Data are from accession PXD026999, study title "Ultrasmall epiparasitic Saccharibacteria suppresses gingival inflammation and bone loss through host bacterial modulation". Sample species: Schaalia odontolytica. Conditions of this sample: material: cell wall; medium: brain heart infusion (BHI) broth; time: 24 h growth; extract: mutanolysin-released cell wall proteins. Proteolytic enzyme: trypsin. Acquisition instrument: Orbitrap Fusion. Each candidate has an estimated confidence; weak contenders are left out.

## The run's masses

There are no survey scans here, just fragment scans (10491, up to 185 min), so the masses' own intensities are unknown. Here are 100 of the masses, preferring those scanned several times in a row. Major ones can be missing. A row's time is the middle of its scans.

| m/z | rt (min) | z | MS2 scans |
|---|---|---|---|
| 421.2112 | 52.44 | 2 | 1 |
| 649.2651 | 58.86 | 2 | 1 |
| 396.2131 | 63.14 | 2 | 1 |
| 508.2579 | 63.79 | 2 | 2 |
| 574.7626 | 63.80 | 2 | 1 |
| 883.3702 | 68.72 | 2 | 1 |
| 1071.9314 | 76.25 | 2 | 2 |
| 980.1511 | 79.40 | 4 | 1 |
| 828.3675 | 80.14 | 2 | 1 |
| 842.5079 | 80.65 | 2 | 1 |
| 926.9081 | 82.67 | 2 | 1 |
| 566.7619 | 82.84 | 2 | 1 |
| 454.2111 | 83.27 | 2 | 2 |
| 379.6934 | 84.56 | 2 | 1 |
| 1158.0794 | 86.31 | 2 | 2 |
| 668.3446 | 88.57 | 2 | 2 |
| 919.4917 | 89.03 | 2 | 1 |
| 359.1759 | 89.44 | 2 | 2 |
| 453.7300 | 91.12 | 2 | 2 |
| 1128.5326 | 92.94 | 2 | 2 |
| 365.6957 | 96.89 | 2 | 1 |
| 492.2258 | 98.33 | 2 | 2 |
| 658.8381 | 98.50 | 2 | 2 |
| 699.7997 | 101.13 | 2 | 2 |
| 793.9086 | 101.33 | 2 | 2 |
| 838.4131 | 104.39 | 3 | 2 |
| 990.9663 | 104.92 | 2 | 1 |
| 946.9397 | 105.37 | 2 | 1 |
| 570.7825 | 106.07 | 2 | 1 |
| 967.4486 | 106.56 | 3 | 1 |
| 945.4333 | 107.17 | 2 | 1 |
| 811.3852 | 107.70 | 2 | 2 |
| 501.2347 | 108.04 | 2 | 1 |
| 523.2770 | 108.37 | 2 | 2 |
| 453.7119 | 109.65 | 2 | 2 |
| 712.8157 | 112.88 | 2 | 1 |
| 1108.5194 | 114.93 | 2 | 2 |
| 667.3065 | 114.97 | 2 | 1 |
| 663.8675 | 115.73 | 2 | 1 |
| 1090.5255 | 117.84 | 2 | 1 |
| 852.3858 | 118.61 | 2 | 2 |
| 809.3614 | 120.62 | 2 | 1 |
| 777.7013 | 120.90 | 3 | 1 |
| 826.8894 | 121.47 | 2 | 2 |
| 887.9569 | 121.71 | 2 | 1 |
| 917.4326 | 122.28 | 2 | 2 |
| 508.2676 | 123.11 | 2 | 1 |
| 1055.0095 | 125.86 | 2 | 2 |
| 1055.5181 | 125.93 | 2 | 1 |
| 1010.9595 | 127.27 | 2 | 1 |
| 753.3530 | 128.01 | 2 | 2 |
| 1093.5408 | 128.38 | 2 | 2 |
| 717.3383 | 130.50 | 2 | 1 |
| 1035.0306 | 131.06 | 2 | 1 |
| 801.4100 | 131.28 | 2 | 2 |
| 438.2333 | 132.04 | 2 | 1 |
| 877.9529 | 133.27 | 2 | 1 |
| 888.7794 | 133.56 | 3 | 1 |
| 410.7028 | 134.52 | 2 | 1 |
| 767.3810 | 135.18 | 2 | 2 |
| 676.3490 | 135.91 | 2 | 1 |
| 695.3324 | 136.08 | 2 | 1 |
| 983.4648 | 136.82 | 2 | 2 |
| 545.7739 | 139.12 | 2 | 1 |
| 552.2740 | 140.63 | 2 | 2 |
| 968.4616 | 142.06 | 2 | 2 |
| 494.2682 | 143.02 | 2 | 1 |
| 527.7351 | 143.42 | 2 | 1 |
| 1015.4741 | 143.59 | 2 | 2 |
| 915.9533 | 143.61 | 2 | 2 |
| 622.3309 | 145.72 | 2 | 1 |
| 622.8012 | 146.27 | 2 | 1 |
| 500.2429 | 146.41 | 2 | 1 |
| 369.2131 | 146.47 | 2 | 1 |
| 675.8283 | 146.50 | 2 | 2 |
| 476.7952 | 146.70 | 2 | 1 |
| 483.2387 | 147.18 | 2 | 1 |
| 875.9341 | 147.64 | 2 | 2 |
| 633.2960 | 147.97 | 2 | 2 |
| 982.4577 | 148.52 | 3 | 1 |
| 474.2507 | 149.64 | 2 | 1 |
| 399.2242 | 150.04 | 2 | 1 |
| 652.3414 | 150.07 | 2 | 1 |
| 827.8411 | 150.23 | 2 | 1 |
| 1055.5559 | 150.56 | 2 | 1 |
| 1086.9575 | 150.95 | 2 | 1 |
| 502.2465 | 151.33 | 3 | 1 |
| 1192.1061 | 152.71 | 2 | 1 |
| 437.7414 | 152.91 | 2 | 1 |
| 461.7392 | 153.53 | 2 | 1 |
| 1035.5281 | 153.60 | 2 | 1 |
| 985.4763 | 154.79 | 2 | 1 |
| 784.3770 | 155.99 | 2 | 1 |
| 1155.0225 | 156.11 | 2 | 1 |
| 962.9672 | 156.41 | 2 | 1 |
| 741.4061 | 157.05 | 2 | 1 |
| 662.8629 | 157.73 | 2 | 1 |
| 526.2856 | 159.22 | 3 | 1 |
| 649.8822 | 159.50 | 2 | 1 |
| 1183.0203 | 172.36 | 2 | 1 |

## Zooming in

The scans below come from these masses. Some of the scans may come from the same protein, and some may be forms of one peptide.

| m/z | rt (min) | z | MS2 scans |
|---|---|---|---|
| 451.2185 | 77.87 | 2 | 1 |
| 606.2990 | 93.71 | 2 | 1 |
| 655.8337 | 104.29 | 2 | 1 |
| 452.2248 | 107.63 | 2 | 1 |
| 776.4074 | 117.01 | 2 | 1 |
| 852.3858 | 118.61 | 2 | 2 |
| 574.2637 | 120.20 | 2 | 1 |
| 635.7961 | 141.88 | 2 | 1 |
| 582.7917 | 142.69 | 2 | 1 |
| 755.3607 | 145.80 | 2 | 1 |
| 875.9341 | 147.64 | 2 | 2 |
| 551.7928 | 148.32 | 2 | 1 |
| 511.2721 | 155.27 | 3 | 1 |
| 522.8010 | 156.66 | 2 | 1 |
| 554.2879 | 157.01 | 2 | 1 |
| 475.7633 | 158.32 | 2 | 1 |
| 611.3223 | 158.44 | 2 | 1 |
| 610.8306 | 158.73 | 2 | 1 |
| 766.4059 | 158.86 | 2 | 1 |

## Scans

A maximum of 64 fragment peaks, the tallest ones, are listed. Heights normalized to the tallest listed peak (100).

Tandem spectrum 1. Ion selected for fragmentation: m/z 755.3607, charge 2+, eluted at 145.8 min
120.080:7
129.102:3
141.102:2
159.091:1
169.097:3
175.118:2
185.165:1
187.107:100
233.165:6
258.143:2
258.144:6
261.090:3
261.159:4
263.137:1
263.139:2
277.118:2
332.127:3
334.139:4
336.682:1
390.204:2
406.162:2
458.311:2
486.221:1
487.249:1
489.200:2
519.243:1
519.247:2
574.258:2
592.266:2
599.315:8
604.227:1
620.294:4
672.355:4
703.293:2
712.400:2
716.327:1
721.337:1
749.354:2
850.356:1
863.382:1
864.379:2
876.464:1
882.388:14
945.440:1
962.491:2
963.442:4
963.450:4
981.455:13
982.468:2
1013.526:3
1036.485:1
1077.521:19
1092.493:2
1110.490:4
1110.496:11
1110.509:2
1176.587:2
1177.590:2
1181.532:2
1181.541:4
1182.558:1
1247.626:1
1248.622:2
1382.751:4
Shortlist: {"LFEETFDVEAAAPA": 0.99}
Fragment ions:
120.080,imm F
169.097,y2-H2O+
187.107,y2+
233.165,a2+
258.144,y3+
261.159,b2+
277.118,int FE
390.204,b3+
406.162,int FEE
519.247,b4+
620.294,b5+
749.354,b6-H2O+
864.379,b7-H2O+
882.388,b7+
963.442,b8-H2O+
981.455,b8+
1092.493,b9-H2O+
1110.496,b9+
1181.532,b10+

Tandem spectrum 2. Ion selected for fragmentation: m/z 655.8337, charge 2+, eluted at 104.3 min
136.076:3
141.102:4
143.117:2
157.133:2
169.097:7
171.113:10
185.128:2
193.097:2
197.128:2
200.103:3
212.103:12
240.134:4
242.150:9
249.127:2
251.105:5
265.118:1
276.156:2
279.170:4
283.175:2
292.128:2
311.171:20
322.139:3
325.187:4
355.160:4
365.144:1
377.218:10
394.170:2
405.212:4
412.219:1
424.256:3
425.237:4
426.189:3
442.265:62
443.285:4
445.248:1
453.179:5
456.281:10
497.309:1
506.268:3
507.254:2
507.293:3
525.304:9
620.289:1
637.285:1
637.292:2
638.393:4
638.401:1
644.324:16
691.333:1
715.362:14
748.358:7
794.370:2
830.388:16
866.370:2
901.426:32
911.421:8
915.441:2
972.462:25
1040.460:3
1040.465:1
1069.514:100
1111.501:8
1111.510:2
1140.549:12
Shortlist: {"VAAPAADAPAAEEK": 0.99}
Fragment ions:
141.102,int AP-CO
143.117,a2+
169.097,int AP
171.113,b2+
240.134,int AAP
242.150,b3+
276.156,y2+
311.171,int AAPA
355.160,int PAAD
644.324,y6+
715.362,y7+
830.388,y8+
901.426,y9+
972.462,y10+
1069.514,y11+
1140.549,y12+

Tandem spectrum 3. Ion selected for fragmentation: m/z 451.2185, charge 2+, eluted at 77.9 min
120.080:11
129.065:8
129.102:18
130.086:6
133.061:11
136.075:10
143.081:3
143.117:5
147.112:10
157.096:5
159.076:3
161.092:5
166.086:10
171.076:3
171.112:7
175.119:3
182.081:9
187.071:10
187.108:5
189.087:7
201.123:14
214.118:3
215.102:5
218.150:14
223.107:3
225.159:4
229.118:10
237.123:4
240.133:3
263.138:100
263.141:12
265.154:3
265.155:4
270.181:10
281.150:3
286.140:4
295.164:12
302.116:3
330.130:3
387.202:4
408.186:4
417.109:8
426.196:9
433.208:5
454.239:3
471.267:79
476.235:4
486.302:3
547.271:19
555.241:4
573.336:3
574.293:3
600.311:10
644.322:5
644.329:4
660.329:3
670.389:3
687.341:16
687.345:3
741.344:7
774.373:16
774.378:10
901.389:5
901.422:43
Shortlist: {"ADAPAAEEK": 0.80}
Fragment ions:
129.102,y1-H2O+
130.086,y1-NH3+
147.112,y1+
159.076,a2+
187.071,b2+
408.186,b5-H2O+
426.196,b5+
476.235,y4+
547.271,y5+
644.322,y6+
901.422,prec+

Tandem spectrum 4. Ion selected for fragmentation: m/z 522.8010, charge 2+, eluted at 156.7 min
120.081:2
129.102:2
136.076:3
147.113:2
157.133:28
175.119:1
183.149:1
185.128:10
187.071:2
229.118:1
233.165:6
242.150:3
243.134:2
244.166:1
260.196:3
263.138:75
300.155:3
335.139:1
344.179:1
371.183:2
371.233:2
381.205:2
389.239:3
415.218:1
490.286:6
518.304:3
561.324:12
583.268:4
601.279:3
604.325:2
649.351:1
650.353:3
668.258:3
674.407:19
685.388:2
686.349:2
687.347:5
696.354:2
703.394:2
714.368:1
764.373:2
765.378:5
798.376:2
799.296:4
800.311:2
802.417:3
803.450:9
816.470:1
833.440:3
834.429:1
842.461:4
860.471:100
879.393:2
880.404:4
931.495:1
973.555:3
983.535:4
Shortlist: {"ALGELATELK": 0.99}
Fragment ions:
129.102,y1-H2O+
147.113,y1+
157.133,a2+
185.128,b2+
187.071,int GE
242.150,b3+
243.134,int EL
260.196,y2+
300.155,int LGE
344.179,int TEL
371.233,y3-H2O+
389.239,y3+
415.218,int ELAT
490.286,y4+
561.324,y5+
674.407,y6+
803.450,y7+
842.461,y8-H2O+
860.471,y8+
973.555,y9+

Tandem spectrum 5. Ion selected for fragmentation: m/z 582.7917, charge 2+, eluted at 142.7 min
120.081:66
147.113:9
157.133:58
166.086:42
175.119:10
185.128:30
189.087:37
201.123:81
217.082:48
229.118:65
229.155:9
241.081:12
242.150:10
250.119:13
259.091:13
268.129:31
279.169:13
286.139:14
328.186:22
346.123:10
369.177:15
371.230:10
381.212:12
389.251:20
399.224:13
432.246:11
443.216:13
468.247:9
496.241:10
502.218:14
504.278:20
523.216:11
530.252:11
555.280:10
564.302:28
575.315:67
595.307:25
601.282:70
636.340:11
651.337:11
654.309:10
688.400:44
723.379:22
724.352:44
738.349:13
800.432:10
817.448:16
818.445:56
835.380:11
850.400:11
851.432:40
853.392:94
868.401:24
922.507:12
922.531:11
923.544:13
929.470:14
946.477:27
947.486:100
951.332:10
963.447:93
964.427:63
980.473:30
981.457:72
Shortlist: {"DLVDSAPSTIF": 0.99}
Fragment ions:
120.081,imm F
166.086,y1+
201.123,a2+
229.118,b2+
268.129,int PST-H2O
279.169,y2+
286.139,int PST
328.186,b3+
399.224,int PSTI
443.216,b4+
564.302,y5+
601.282,b6+
868.401,b9-H2O+

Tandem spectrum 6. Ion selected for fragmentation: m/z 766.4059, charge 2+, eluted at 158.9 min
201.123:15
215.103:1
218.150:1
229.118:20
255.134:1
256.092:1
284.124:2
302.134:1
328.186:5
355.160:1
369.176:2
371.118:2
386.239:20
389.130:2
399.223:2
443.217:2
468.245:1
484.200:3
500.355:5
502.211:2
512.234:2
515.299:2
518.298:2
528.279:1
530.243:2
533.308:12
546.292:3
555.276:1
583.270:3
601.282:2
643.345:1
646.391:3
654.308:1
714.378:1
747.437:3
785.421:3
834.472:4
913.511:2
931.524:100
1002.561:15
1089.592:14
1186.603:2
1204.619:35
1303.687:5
Against scan 5, the neutral mass is about 367.23 Da heavier. Recurring here: scan 5's b2+, b3+, b4+ and b6+. Shifted by that mass: scan 5's y1+ to 533.308 (y5+ here), y2+ to 646.391 (y6+ here), y5+ to 931.524 (y9+ here).
Shortlist: {"DLVDSAPSTIFPAAK": 0.99}
Fragment ions:
201.123,a2+
215.103,int VD
218.150,y2+
229.118,b2+
284.124,int VDS-H2O
302.134,int VDS
328.186,b3+
386.239,y4+
399.223,int PSTI
443.217,b4+
512.234,b5-H2O+
530.243,b5+
533.308,y5+
546.292,int PSTIF
583.270,b6-H2O+
601.282,b6+
643.345,y13-H2O++
646.391,y6+
747.437,y7+
834.472,y8+
913.511,y9-H2O+
931.524,y9+
1002.561,y10+
1089.592,y11+
1186.603,y12-H2O+
1204.619,y12+
1303.687,y13+

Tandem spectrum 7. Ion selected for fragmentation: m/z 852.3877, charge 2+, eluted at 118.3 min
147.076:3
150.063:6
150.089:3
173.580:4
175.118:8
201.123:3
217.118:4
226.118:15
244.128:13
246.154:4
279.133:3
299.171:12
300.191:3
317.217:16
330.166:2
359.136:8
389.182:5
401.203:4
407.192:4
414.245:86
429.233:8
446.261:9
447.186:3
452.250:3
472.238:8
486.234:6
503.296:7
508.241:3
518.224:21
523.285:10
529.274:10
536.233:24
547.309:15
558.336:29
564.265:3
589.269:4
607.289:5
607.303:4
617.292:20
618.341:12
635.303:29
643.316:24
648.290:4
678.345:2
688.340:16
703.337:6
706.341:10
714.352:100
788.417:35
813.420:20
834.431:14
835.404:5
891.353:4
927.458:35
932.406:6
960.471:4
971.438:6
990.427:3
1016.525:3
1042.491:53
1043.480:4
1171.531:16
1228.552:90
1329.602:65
Shortlist: {"VSGMTGEDNVANDPAAR": 0.99}
Fragment ions:
175.118,y1+
226.118,b3-H2O+
244.128,b3+
246.154,y2+
414.245,y4+
529.274,y5+
643.316,y6+
714.352,y7+
813.420,y8+
891.353,b9+
927.458,y9+
990.427,b10+
1042.491,y10+
1171.531,y11+
1228.552,y12+
1329.602,y13+

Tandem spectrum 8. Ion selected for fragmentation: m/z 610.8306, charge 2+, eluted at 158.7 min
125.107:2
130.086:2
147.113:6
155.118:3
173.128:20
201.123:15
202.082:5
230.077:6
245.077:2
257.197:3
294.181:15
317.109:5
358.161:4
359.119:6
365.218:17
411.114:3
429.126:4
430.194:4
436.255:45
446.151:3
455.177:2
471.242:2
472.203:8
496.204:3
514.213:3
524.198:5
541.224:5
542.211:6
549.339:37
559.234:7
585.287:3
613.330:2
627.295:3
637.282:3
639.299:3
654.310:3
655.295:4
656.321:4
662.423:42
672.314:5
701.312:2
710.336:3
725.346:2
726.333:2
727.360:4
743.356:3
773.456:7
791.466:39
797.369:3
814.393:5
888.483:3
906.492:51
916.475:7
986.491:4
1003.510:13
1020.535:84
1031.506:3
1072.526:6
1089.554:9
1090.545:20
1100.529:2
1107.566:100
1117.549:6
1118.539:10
Shortlist: {"LSNDELIAAFK": 0.99}
Fragment ions:
130.086,y1-NH3+
147.113,y1+
173.128,a2+
201.123,b2+
202.082,int SN
230.077,int ND
245.077,int DE
294.181,y2+
317.109,int SND
358.161,int DEL
359.119,int NDE
365.218,y3+
430.194,b4+
436.255,y4+
446.151,int SNDE
471.242,int DELI
472.203,int NDEL
541.224,b5-H2O+
542.211,b5-NH3+
549.339,y5+
559.234,b5+
654.310,b6-H2O+
655.295,b6-NH3+
662.423,y6+
672.314,b6+
773.456,y7-H2O+
791.466,y7+
888.483,y8-H2O+
906.492,y8+
1003.510,y9-NH3+
1020.535,y9+
1089.554,y10-H2O+
1090.545,y10-NH3+
1107.566,y10+

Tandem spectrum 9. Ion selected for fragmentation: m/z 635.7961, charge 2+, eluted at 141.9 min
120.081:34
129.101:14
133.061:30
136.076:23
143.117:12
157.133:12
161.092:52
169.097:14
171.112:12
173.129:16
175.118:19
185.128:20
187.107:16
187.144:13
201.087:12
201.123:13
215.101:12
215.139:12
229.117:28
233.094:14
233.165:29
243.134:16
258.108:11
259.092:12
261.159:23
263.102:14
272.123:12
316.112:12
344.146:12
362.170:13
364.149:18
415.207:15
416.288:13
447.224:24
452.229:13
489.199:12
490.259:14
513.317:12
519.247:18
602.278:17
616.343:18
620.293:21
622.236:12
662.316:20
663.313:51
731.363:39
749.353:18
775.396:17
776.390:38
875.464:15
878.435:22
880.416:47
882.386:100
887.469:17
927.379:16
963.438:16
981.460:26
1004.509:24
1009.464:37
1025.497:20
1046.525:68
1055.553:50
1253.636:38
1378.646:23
Compared with scan 1, the neutral mass is about 239.13 Da lighter. Shared peaks include that scan's b2+, b4+, b5+, b7+ and b8+.
Shortlist: {"LFEETFDVEAA": 0.99}
Fragment ions:
120.081,imm F
161.092,y2+
233.165,a2+
261.159,b2+
272.123,y3-H2O+
344.146,int DVE
362.170,int FDV
364.149,int TFD
519.247,b4+
602.278,b5-H2O+
620.293,b5+
749.353,b6-H2O+
882.386,b7+
963.438,b8-H2O+
981.460,b8+

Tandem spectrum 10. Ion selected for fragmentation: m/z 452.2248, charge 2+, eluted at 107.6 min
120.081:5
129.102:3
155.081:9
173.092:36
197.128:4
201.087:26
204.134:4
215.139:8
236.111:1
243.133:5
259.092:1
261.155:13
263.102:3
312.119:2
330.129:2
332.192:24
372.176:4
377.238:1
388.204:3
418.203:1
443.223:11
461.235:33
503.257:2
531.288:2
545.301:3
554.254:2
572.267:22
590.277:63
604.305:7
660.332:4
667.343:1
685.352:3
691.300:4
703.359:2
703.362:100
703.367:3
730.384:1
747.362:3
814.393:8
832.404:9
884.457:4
Shortlist: {"AEIEEAGGK": 0.99}
Fragment ions:
129.102,y1-H2O+
173.092,a2+
201.087,b2+
204.134,y2+
215.139,int EI-CO
243.133,int EI
259.092,int EE
261.155,y3+
312.119,int EEA-H2O
330.129,int EEA
332.192,y4+
372.176,int EIE
443.223,prec-H2O++
461.235,y5+
590.277,y6+
685.352,y7-H2O+
703.362,y7+
814.393,y8-H2O+
832.404,y8+

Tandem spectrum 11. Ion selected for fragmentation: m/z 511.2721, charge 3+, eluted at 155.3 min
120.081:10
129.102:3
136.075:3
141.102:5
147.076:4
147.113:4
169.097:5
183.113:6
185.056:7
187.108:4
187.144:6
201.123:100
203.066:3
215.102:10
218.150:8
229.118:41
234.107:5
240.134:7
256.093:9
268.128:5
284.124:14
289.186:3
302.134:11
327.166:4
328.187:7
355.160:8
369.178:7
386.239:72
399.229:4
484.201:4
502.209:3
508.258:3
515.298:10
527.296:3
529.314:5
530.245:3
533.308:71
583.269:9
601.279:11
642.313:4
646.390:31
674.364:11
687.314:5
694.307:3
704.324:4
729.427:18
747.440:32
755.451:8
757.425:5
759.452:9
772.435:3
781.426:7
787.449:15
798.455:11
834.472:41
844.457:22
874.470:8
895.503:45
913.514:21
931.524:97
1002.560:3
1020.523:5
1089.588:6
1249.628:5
The same neutral mass as scan 6, at another charge, but 4 min earlier. Shared peaks include scan 6's y4+, y5+, y6+, y7+, y8+, y9+, y10+ and y11+.
Shortlist: {"DLVDSAPSTIFPAAK": 0.99}
Fragment ions:
120.081,imm F
129.102,y1-H2O+
141.102,int AP-CO
147.113,y1+
169.097,int AP
185.056,int DS-H2O
187.108,int VD-CO
201.123,a2+
203.066,int DS
215.102,int VD
218.150,y2+
229.118,b2+
240.134,int PAA
284.124,int VDS-H2O
289.186,y3+
302.134,int VDS
328.187,b3+
386.239,y4+
530.245,b5+
533.308,y5+
583.269,b6-H2O+
601.279,b6+
646.390,y6+
729.427,y7-H2O+
747.440,y7+
834.472,y8+
913.514,y9-H2O+
931.524,y9+
1002.560,y10+
1089.588,y11+

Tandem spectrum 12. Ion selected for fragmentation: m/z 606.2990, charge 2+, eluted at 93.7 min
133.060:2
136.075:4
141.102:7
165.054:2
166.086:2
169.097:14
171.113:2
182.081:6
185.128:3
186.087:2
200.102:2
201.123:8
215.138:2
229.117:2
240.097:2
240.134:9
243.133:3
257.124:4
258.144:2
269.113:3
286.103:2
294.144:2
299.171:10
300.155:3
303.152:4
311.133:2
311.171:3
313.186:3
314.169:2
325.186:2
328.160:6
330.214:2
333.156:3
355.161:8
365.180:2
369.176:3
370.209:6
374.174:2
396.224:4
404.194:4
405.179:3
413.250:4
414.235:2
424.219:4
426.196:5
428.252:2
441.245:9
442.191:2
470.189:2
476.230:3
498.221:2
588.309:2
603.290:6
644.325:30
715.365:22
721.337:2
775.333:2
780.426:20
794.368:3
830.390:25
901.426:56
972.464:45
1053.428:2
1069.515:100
Relative to scan 2, this peptide measures about 99.07 Da lighter. Shared peaks include scan 2's y6+, y7+, y8+, y9+, y10+ and y11+.
Shortlist: {"AAPAADAPAAEEK": 0.99}
Fragment ions:
141.102,int AP-CO
169.097,int AP
240.134,b3+
258.144,y2-H2O+
311.171,b4+
355.161,int PAAD
369.176,int PAAE
426.196,int PAADA
476.230,y4+
498.221,int PAAEE
644.325,y6+
715.365,y7+
830.390,y8+
901.426,y9+
972.464,y10+
1069.515,y11+

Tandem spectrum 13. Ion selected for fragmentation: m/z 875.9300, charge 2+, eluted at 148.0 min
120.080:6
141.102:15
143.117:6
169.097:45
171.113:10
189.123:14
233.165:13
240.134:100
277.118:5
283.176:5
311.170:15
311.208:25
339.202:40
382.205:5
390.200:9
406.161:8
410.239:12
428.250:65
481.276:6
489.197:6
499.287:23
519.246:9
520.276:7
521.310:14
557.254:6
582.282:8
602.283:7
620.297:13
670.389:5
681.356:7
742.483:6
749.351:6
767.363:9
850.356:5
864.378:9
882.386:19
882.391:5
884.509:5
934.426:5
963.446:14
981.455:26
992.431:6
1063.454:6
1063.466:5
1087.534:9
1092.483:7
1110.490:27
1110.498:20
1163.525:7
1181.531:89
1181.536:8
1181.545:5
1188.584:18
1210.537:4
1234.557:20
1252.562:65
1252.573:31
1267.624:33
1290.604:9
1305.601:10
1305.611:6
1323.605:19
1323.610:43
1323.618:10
Relative to scan 1, the neutral mass is about 241.14 Da heavier. Shared peaks include scan 1's b3+, b4+, b5+, b7+, b8+, b9+ and b10+. Shifted by that mass: scan 1's y2+ to 428.250 (y5+ here), y3+ to 499.287 (y6+ here).
Shortlist: {"LFEETFDVEAAAPAAVA": 0.99}
Fragment ions:
120.080,imm F
171.113,y2-H2O+
189.123,y2+
233.165,a2+
240.134,int AAP
311.170,int AAAP
339.202,int PAAV
390.200,b3+
406.161,int FEE
428.250,y5+
499.287,y6+
519.246,b4+
602.283,b5-H2O+
620.297,b5+
749.351,b6-H2O+
767.363,b6+
864.378,b7-H2O+
882.386,b7+
963.446,b8-H2O+
981.455,b8+
1092.483,b9-H2O+
1110.498,b9+
1163.525,b10-H2O+
1181.536,b10+
1234.557,b11-H2O+
1252.573,b11+
1305.601,b12-H2O+
1323.610,b12+

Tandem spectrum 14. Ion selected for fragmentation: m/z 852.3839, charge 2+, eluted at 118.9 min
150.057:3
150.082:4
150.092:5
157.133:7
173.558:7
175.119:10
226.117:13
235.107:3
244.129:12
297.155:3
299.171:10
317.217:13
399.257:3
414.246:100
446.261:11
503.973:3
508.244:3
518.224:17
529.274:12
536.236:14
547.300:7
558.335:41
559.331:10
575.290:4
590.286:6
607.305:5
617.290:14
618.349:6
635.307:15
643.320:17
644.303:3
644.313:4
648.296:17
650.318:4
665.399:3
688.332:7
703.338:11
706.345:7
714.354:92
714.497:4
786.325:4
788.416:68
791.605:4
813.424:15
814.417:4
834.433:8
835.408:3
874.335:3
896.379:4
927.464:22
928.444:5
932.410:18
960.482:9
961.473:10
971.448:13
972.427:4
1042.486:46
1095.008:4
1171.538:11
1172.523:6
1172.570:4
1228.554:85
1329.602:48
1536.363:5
The same precursor as scan 7. Shared peaks include scan 7's y6+, y7+, y8+, y9+, y10+, y11+, y12+ and y13+.
Shortlist: {"VSGMTGEDNVANDPAAR": 0.99}
Fragment ions:
175.119,y1+
226.117,b3-H2O+
244.129,b3+
414.246,y4+
529.274,y5+
643.320,y6+
714.354,y7+
813.424,y8+
927.464,y9+
1042.486,y10+
1171.538,y11+
1228.554,y12+
1329.602,y13+

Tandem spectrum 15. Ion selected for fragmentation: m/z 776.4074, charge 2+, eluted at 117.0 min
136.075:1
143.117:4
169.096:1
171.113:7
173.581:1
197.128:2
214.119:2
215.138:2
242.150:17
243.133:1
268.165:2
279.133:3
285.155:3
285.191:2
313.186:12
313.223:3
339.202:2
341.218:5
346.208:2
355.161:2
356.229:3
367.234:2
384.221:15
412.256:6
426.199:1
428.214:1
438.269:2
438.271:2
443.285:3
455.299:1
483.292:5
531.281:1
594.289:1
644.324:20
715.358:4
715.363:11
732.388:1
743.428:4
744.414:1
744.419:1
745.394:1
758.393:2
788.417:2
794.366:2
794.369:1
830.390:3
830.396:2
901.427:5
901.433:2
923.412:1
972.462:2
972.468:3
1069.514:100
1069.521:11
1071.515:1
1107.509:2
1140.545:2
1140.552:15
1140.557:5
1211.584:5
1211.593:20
Compared with scan 2, the neutral mass is about 241.15 Da heavier. The peaks in common include that scan's y6+, y7+, y8+, y9+, y10+, y11+ and y12+. Moved by the same mass: scan 2's b2+ to 412.256 (b5+ here), b3+ to 483.292 (b6+ here).
Shortlist: {"AVAVAAPAADAPAAEEK": 0.99}
Fragment ions:
143.117,a2+
169.096,int AP
171.113,b2+
242.150,b3+
313.186,int AVAA
313.223,a4+
339.202,int VAAP
341.218,b4+
355.161,int PAAD
412.256,b5+
426.199,int PAADA
455.299,a6+
483.292,b6+
644.324,y6+
715.363,y7+
830.390,y8+
901.427,y9+
972.462,y10+
1069.514,y11+
1140.552,y12+
1211.593,y13+

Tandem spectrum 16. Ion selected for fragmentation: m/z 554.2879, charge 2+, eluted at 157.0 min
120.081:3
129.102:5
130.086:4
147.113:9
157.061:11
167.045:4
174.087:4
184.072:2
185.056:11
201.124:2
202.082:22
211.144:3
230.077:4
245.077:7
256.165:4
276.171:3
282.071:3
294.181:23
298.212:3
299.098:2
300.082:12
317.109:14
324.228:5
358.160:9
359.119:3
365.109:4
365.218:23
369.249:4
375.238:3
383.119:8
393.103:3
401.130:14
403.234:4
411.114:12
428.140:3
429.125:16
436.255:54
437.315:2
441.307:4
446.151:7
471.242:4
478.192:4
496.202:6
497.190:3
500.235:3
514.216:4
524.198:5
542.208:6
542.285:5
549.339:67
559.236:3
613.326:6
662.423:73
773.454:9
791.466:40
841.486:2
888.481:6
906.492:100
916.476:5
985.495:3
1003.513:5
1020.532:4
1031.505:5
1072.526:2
Against scan 8, this peptide measures about 113.09 Da lighter. Shared peaks include scan 8's y2+, y3+, y4+, y5+, y6+, y7+, y8+ and y9+. Shifted by that mass: scan 8's b4+ to 317.109 (b3+ here), b5+ to 446.151 (b4+ here), b6+ to 559.236 (b5+ here).
Shortlist: {"SNDELIAAFK": 0.99}
Fragment ions:
120.081,imm F
129.102,y1-H2O+
130.086,y1-NH3+
147.113,y1+
174.087,a2+
184.072,b2-H2O+
185.056,b2-NH3+
202.082,b2+
230.077,int ND
245.077,int DE
256.165,int IAA
276.171,y2-H2O+
294.181,y2+
298.212,int LIA
299.098,b3-H2O+
300.082,b3-NH3+
317.109,b3+
358.160,int DEL
359.119,int NDE
365.218,y3+
369.249,int LIAA
403.234,int IAAF
428.140,b4-H2O+
429.125,b4-NH3+
436.255,y4+
446.151,b4+
471.242,int DELI
542.208,b5-NH3+
549.339,y5+
559.236,b5+
662.423,y6+
773.454,y7-H2O+
791.466,y7+
888.481,y8-H2O+
906.492,y8+
1003.513,y9-NH3+
1020.532,y9+

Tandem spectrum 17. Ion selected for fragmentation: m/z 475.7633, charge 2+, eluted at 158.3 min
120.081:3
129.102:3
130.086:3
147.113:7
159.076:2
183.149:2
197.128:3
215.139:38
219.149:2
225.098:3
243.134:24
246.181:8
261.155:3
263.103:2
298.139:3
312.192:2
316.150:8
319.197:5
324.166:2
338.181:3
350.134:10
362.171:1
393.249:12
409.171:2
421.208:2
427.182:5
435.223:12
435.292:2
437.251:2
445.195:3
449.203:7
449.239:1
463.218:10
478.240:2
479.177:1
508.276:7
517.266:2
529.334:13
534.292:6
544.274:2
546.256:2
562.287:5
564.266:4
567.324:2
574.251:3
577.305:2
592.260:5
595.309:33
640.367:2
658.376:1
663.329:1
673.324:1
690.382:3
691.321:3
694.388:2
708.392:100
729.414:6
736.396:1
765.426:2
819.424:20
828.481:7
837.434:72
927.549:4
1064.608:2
Shortlist: {"IELSDFVK": 0.99}
Fragment ions:
120.081,imm F
129.102,y1-H2O+
130.086,y1-NH3+
147.113,y1+
215.139,a2+
243.134,b2+
246.181,y2+
263.103,int DF
298.139,int LSD-H2O
316.150,int LSD
350.134,int SDF
362.171,int DFV
393.249,y3+
445.195,int ELSD
449.203,int SDFV
463.218,int LSDF
508.276,y4+
595.309,y5+
690.382,y6-H2O+
708.392,y6+
819.424,y7-H2O+
837.434,y7+

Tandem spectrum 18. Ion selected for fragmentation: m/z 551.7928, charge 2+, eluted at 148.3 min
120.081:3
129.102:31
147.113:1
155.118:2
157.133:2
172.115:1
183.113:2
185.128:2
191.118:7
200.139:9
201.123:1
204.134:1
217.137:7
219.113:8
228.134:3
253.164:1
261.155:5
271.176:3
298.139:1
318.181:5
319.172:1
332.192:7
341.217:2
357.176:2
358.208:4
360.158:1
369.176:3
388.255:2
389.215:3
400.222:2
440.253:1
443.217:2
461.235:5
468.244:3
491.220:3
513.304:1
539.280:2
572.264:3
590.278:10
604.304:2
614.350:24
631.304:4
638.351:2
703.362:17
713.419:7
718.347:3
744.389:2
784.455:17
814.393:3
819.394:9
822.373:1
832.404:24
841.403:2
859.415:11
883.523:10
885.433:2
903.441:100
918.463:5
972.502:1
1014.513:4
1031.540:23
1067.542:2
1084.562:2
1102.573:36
Compared with scan 10, the neutral mass is about 199.14 Da heavier. Recurring here: that scan's y2+, y3+, y4+, y5+, y6+, y7+ and y8+. Shifted by that mass: scan 10's b2+ to 400.222 (b4+ here).
Shortlist: {"AKAEIEEAGGK": 0.99}
Fragment ions:
129.102,y1-H2O+
147.113,y1+
183.113,b2-NH3+
200.139,b2+
204.134,y2+
253.164,b3-H2O+
261.155,y3+
271.176,b3+
332.192,y4+
400.222,b4+
443.217,int AEIE
461.235,y5+
513.304,b5+
572.264,y6-H2O+
590.278,y6+
703.362,y7+
814.393,y8-H2O+
832.404,y8+
885.433,y9-H2O+
903.441,y9+
1014.513,y10-NH3+
1031.540,y10+
1102.573,prec+

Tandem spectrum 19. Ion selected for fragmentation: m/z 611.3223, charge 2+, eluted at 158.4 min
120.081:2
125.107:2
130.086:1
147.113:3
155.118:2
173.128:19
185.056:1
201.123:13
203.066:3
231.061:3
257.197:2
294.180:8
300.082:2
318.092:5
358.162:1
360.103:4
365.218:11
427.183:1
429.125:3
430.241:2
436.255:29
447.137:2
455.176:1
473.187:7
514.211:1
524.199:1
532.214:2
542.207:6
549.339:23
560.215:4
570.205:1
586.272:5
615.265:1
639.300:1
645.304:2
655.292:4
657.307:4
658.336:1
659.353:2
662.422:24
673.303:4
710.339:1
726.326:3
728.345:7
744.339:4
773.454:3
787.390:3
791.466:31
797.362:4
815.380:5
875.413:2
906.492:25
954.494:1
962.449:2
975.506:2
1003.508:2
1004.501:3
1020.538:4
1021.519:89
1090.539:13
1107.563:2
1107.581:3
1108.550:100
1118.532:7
Compared with scan 8, the neutral mass is about 0.98 Da heavier. The peaks in common include scan 8's y1+, y2+, y3+, y4+, y5+, y6+, y7+ and y8+. Shifted by that mass: that scan's b5+ to 560.215, b6+ to 673.303, y9+ to 1021.519, y10+ to 1108.550.
Shortlist: {"LSN(deam)DELIAAFK": 0.99}
Fragment ions:
120.081,imm F
130.086,y1-NH3+
147.113,y1+
173.128,a2+
185.056,int SN(deam)-H2O
201.123,b2+
203.066,int SN(deam)
231.061,int N(deam)D
294.180,y2+
300.082,int SN(deam)D-H2O
318.092,int SN(deam)D
358.162,int DEL
360.103,int N(deam)DE
365.218,y3+
436.255,y4+
447.137,int SN(deam)DE
473.187,int N(deam)DEL
542.207,b5-H2O+
549.339,y5+
560.215,b5+
645.304,a6+
655.292,b6-H2O+
662.422,y6+
673.303,b6+
773.454,y7-H2O+
791.466,y7+
906.492,y8+
1003.508,y9-H2O+
1004.501,y9-NH3+
1021.519,y9+
1090.539,y10-H2O+
1108.550,y10+

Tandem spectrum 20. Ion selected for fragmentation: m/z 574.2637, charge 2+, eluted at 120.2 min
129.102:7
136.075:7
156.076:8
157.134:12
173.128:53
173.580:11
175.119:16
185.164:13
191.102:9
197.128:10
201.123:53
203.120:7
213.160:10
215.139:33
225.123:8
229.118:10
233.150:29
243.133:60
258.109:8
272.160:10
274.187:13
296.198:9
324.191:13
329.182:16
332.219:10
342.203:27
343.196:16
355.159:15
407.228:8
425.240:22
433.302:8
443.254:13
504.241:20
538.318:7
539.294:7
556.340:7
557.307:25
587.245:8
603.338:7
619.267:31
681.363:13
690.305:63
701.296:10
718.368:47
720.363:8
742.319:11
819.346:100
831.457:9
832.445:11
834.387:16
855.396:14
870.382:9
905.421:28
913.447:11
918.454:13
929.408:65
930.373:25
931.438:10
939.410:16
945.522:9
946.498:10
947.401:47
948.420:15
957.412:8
Shortlist: {"SLQEADEAER": 0.99}
Fragment ions:
173.128,a2+
175.119,y1+
201.123,b2+
258.109,int QE
329.182,b3+
504.241,y4+
619.267,y5+
690.305,y6+
819.346,y7+
930.373,y8-NH3+
947.401,y8+

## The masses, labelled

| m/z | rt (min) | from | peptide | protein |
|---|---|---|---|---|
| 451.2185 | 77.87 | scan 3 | ADAPAAEEK (uncertain) | rplL, if the peptide is right |
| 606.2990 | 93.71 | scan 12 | AAPAADAPAAEEK | rplL |
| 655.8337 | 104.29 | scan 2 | VAAPAADAPAAEEK | rplL |
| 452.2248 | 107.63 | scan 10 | AEIEEAGGK | rplL |
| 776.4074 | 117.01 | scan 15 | AVAVAAPAADAPAAEEK | rplL |
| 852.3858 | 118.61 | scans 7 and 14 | VSGMTGEDNVANDPAAR | Lipoprotein (A0A0V8RSJ2) |
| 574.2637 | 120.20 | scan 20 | SLQEADEAER | prfA |
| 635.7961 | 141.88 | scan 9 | LFEETFDVEAA | rplL |
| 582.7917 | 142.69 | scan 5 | DLVDSAPSTIF | rplL |
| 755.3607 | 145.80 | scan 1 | LFEETFDVEAAAPA | rplL |
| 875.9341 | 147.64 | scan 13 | LFEETFDVEAAAPAAVA | rplL |
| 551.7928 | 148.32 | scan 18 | AKAEIEEAGGK | rplL |
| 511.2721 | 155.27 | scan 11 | DLVDSAPSTIFPAAK | rplL |
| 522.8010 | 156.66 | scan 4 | ALGELATELK | trpA |
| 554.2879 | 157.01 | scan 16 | SNDELIAAFK | rplL |
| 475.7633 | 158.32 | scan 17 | IELSDFVK | rplL |
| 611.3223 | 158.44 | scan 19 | LSN(deam)DELIAAFK | rplL |
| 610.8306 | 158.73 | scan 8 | LSNDELIAAFK | rplL |
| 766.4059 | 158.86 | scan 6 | DLVDSAPSTIFPAAK | rplL |

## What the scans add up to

- Scans 1, 2, 5, 6, 8, 9, 10, 11, 12, 13, 15, 16, 17, 18 and 19: 13 peptides of Large ribosomal subunit protein bL12 (rplL, A0A0V8S033). These scans cover residues 4-14, 19-57, 91-105 and 112-122 of its 126 residues. Scan 3 may belong here too.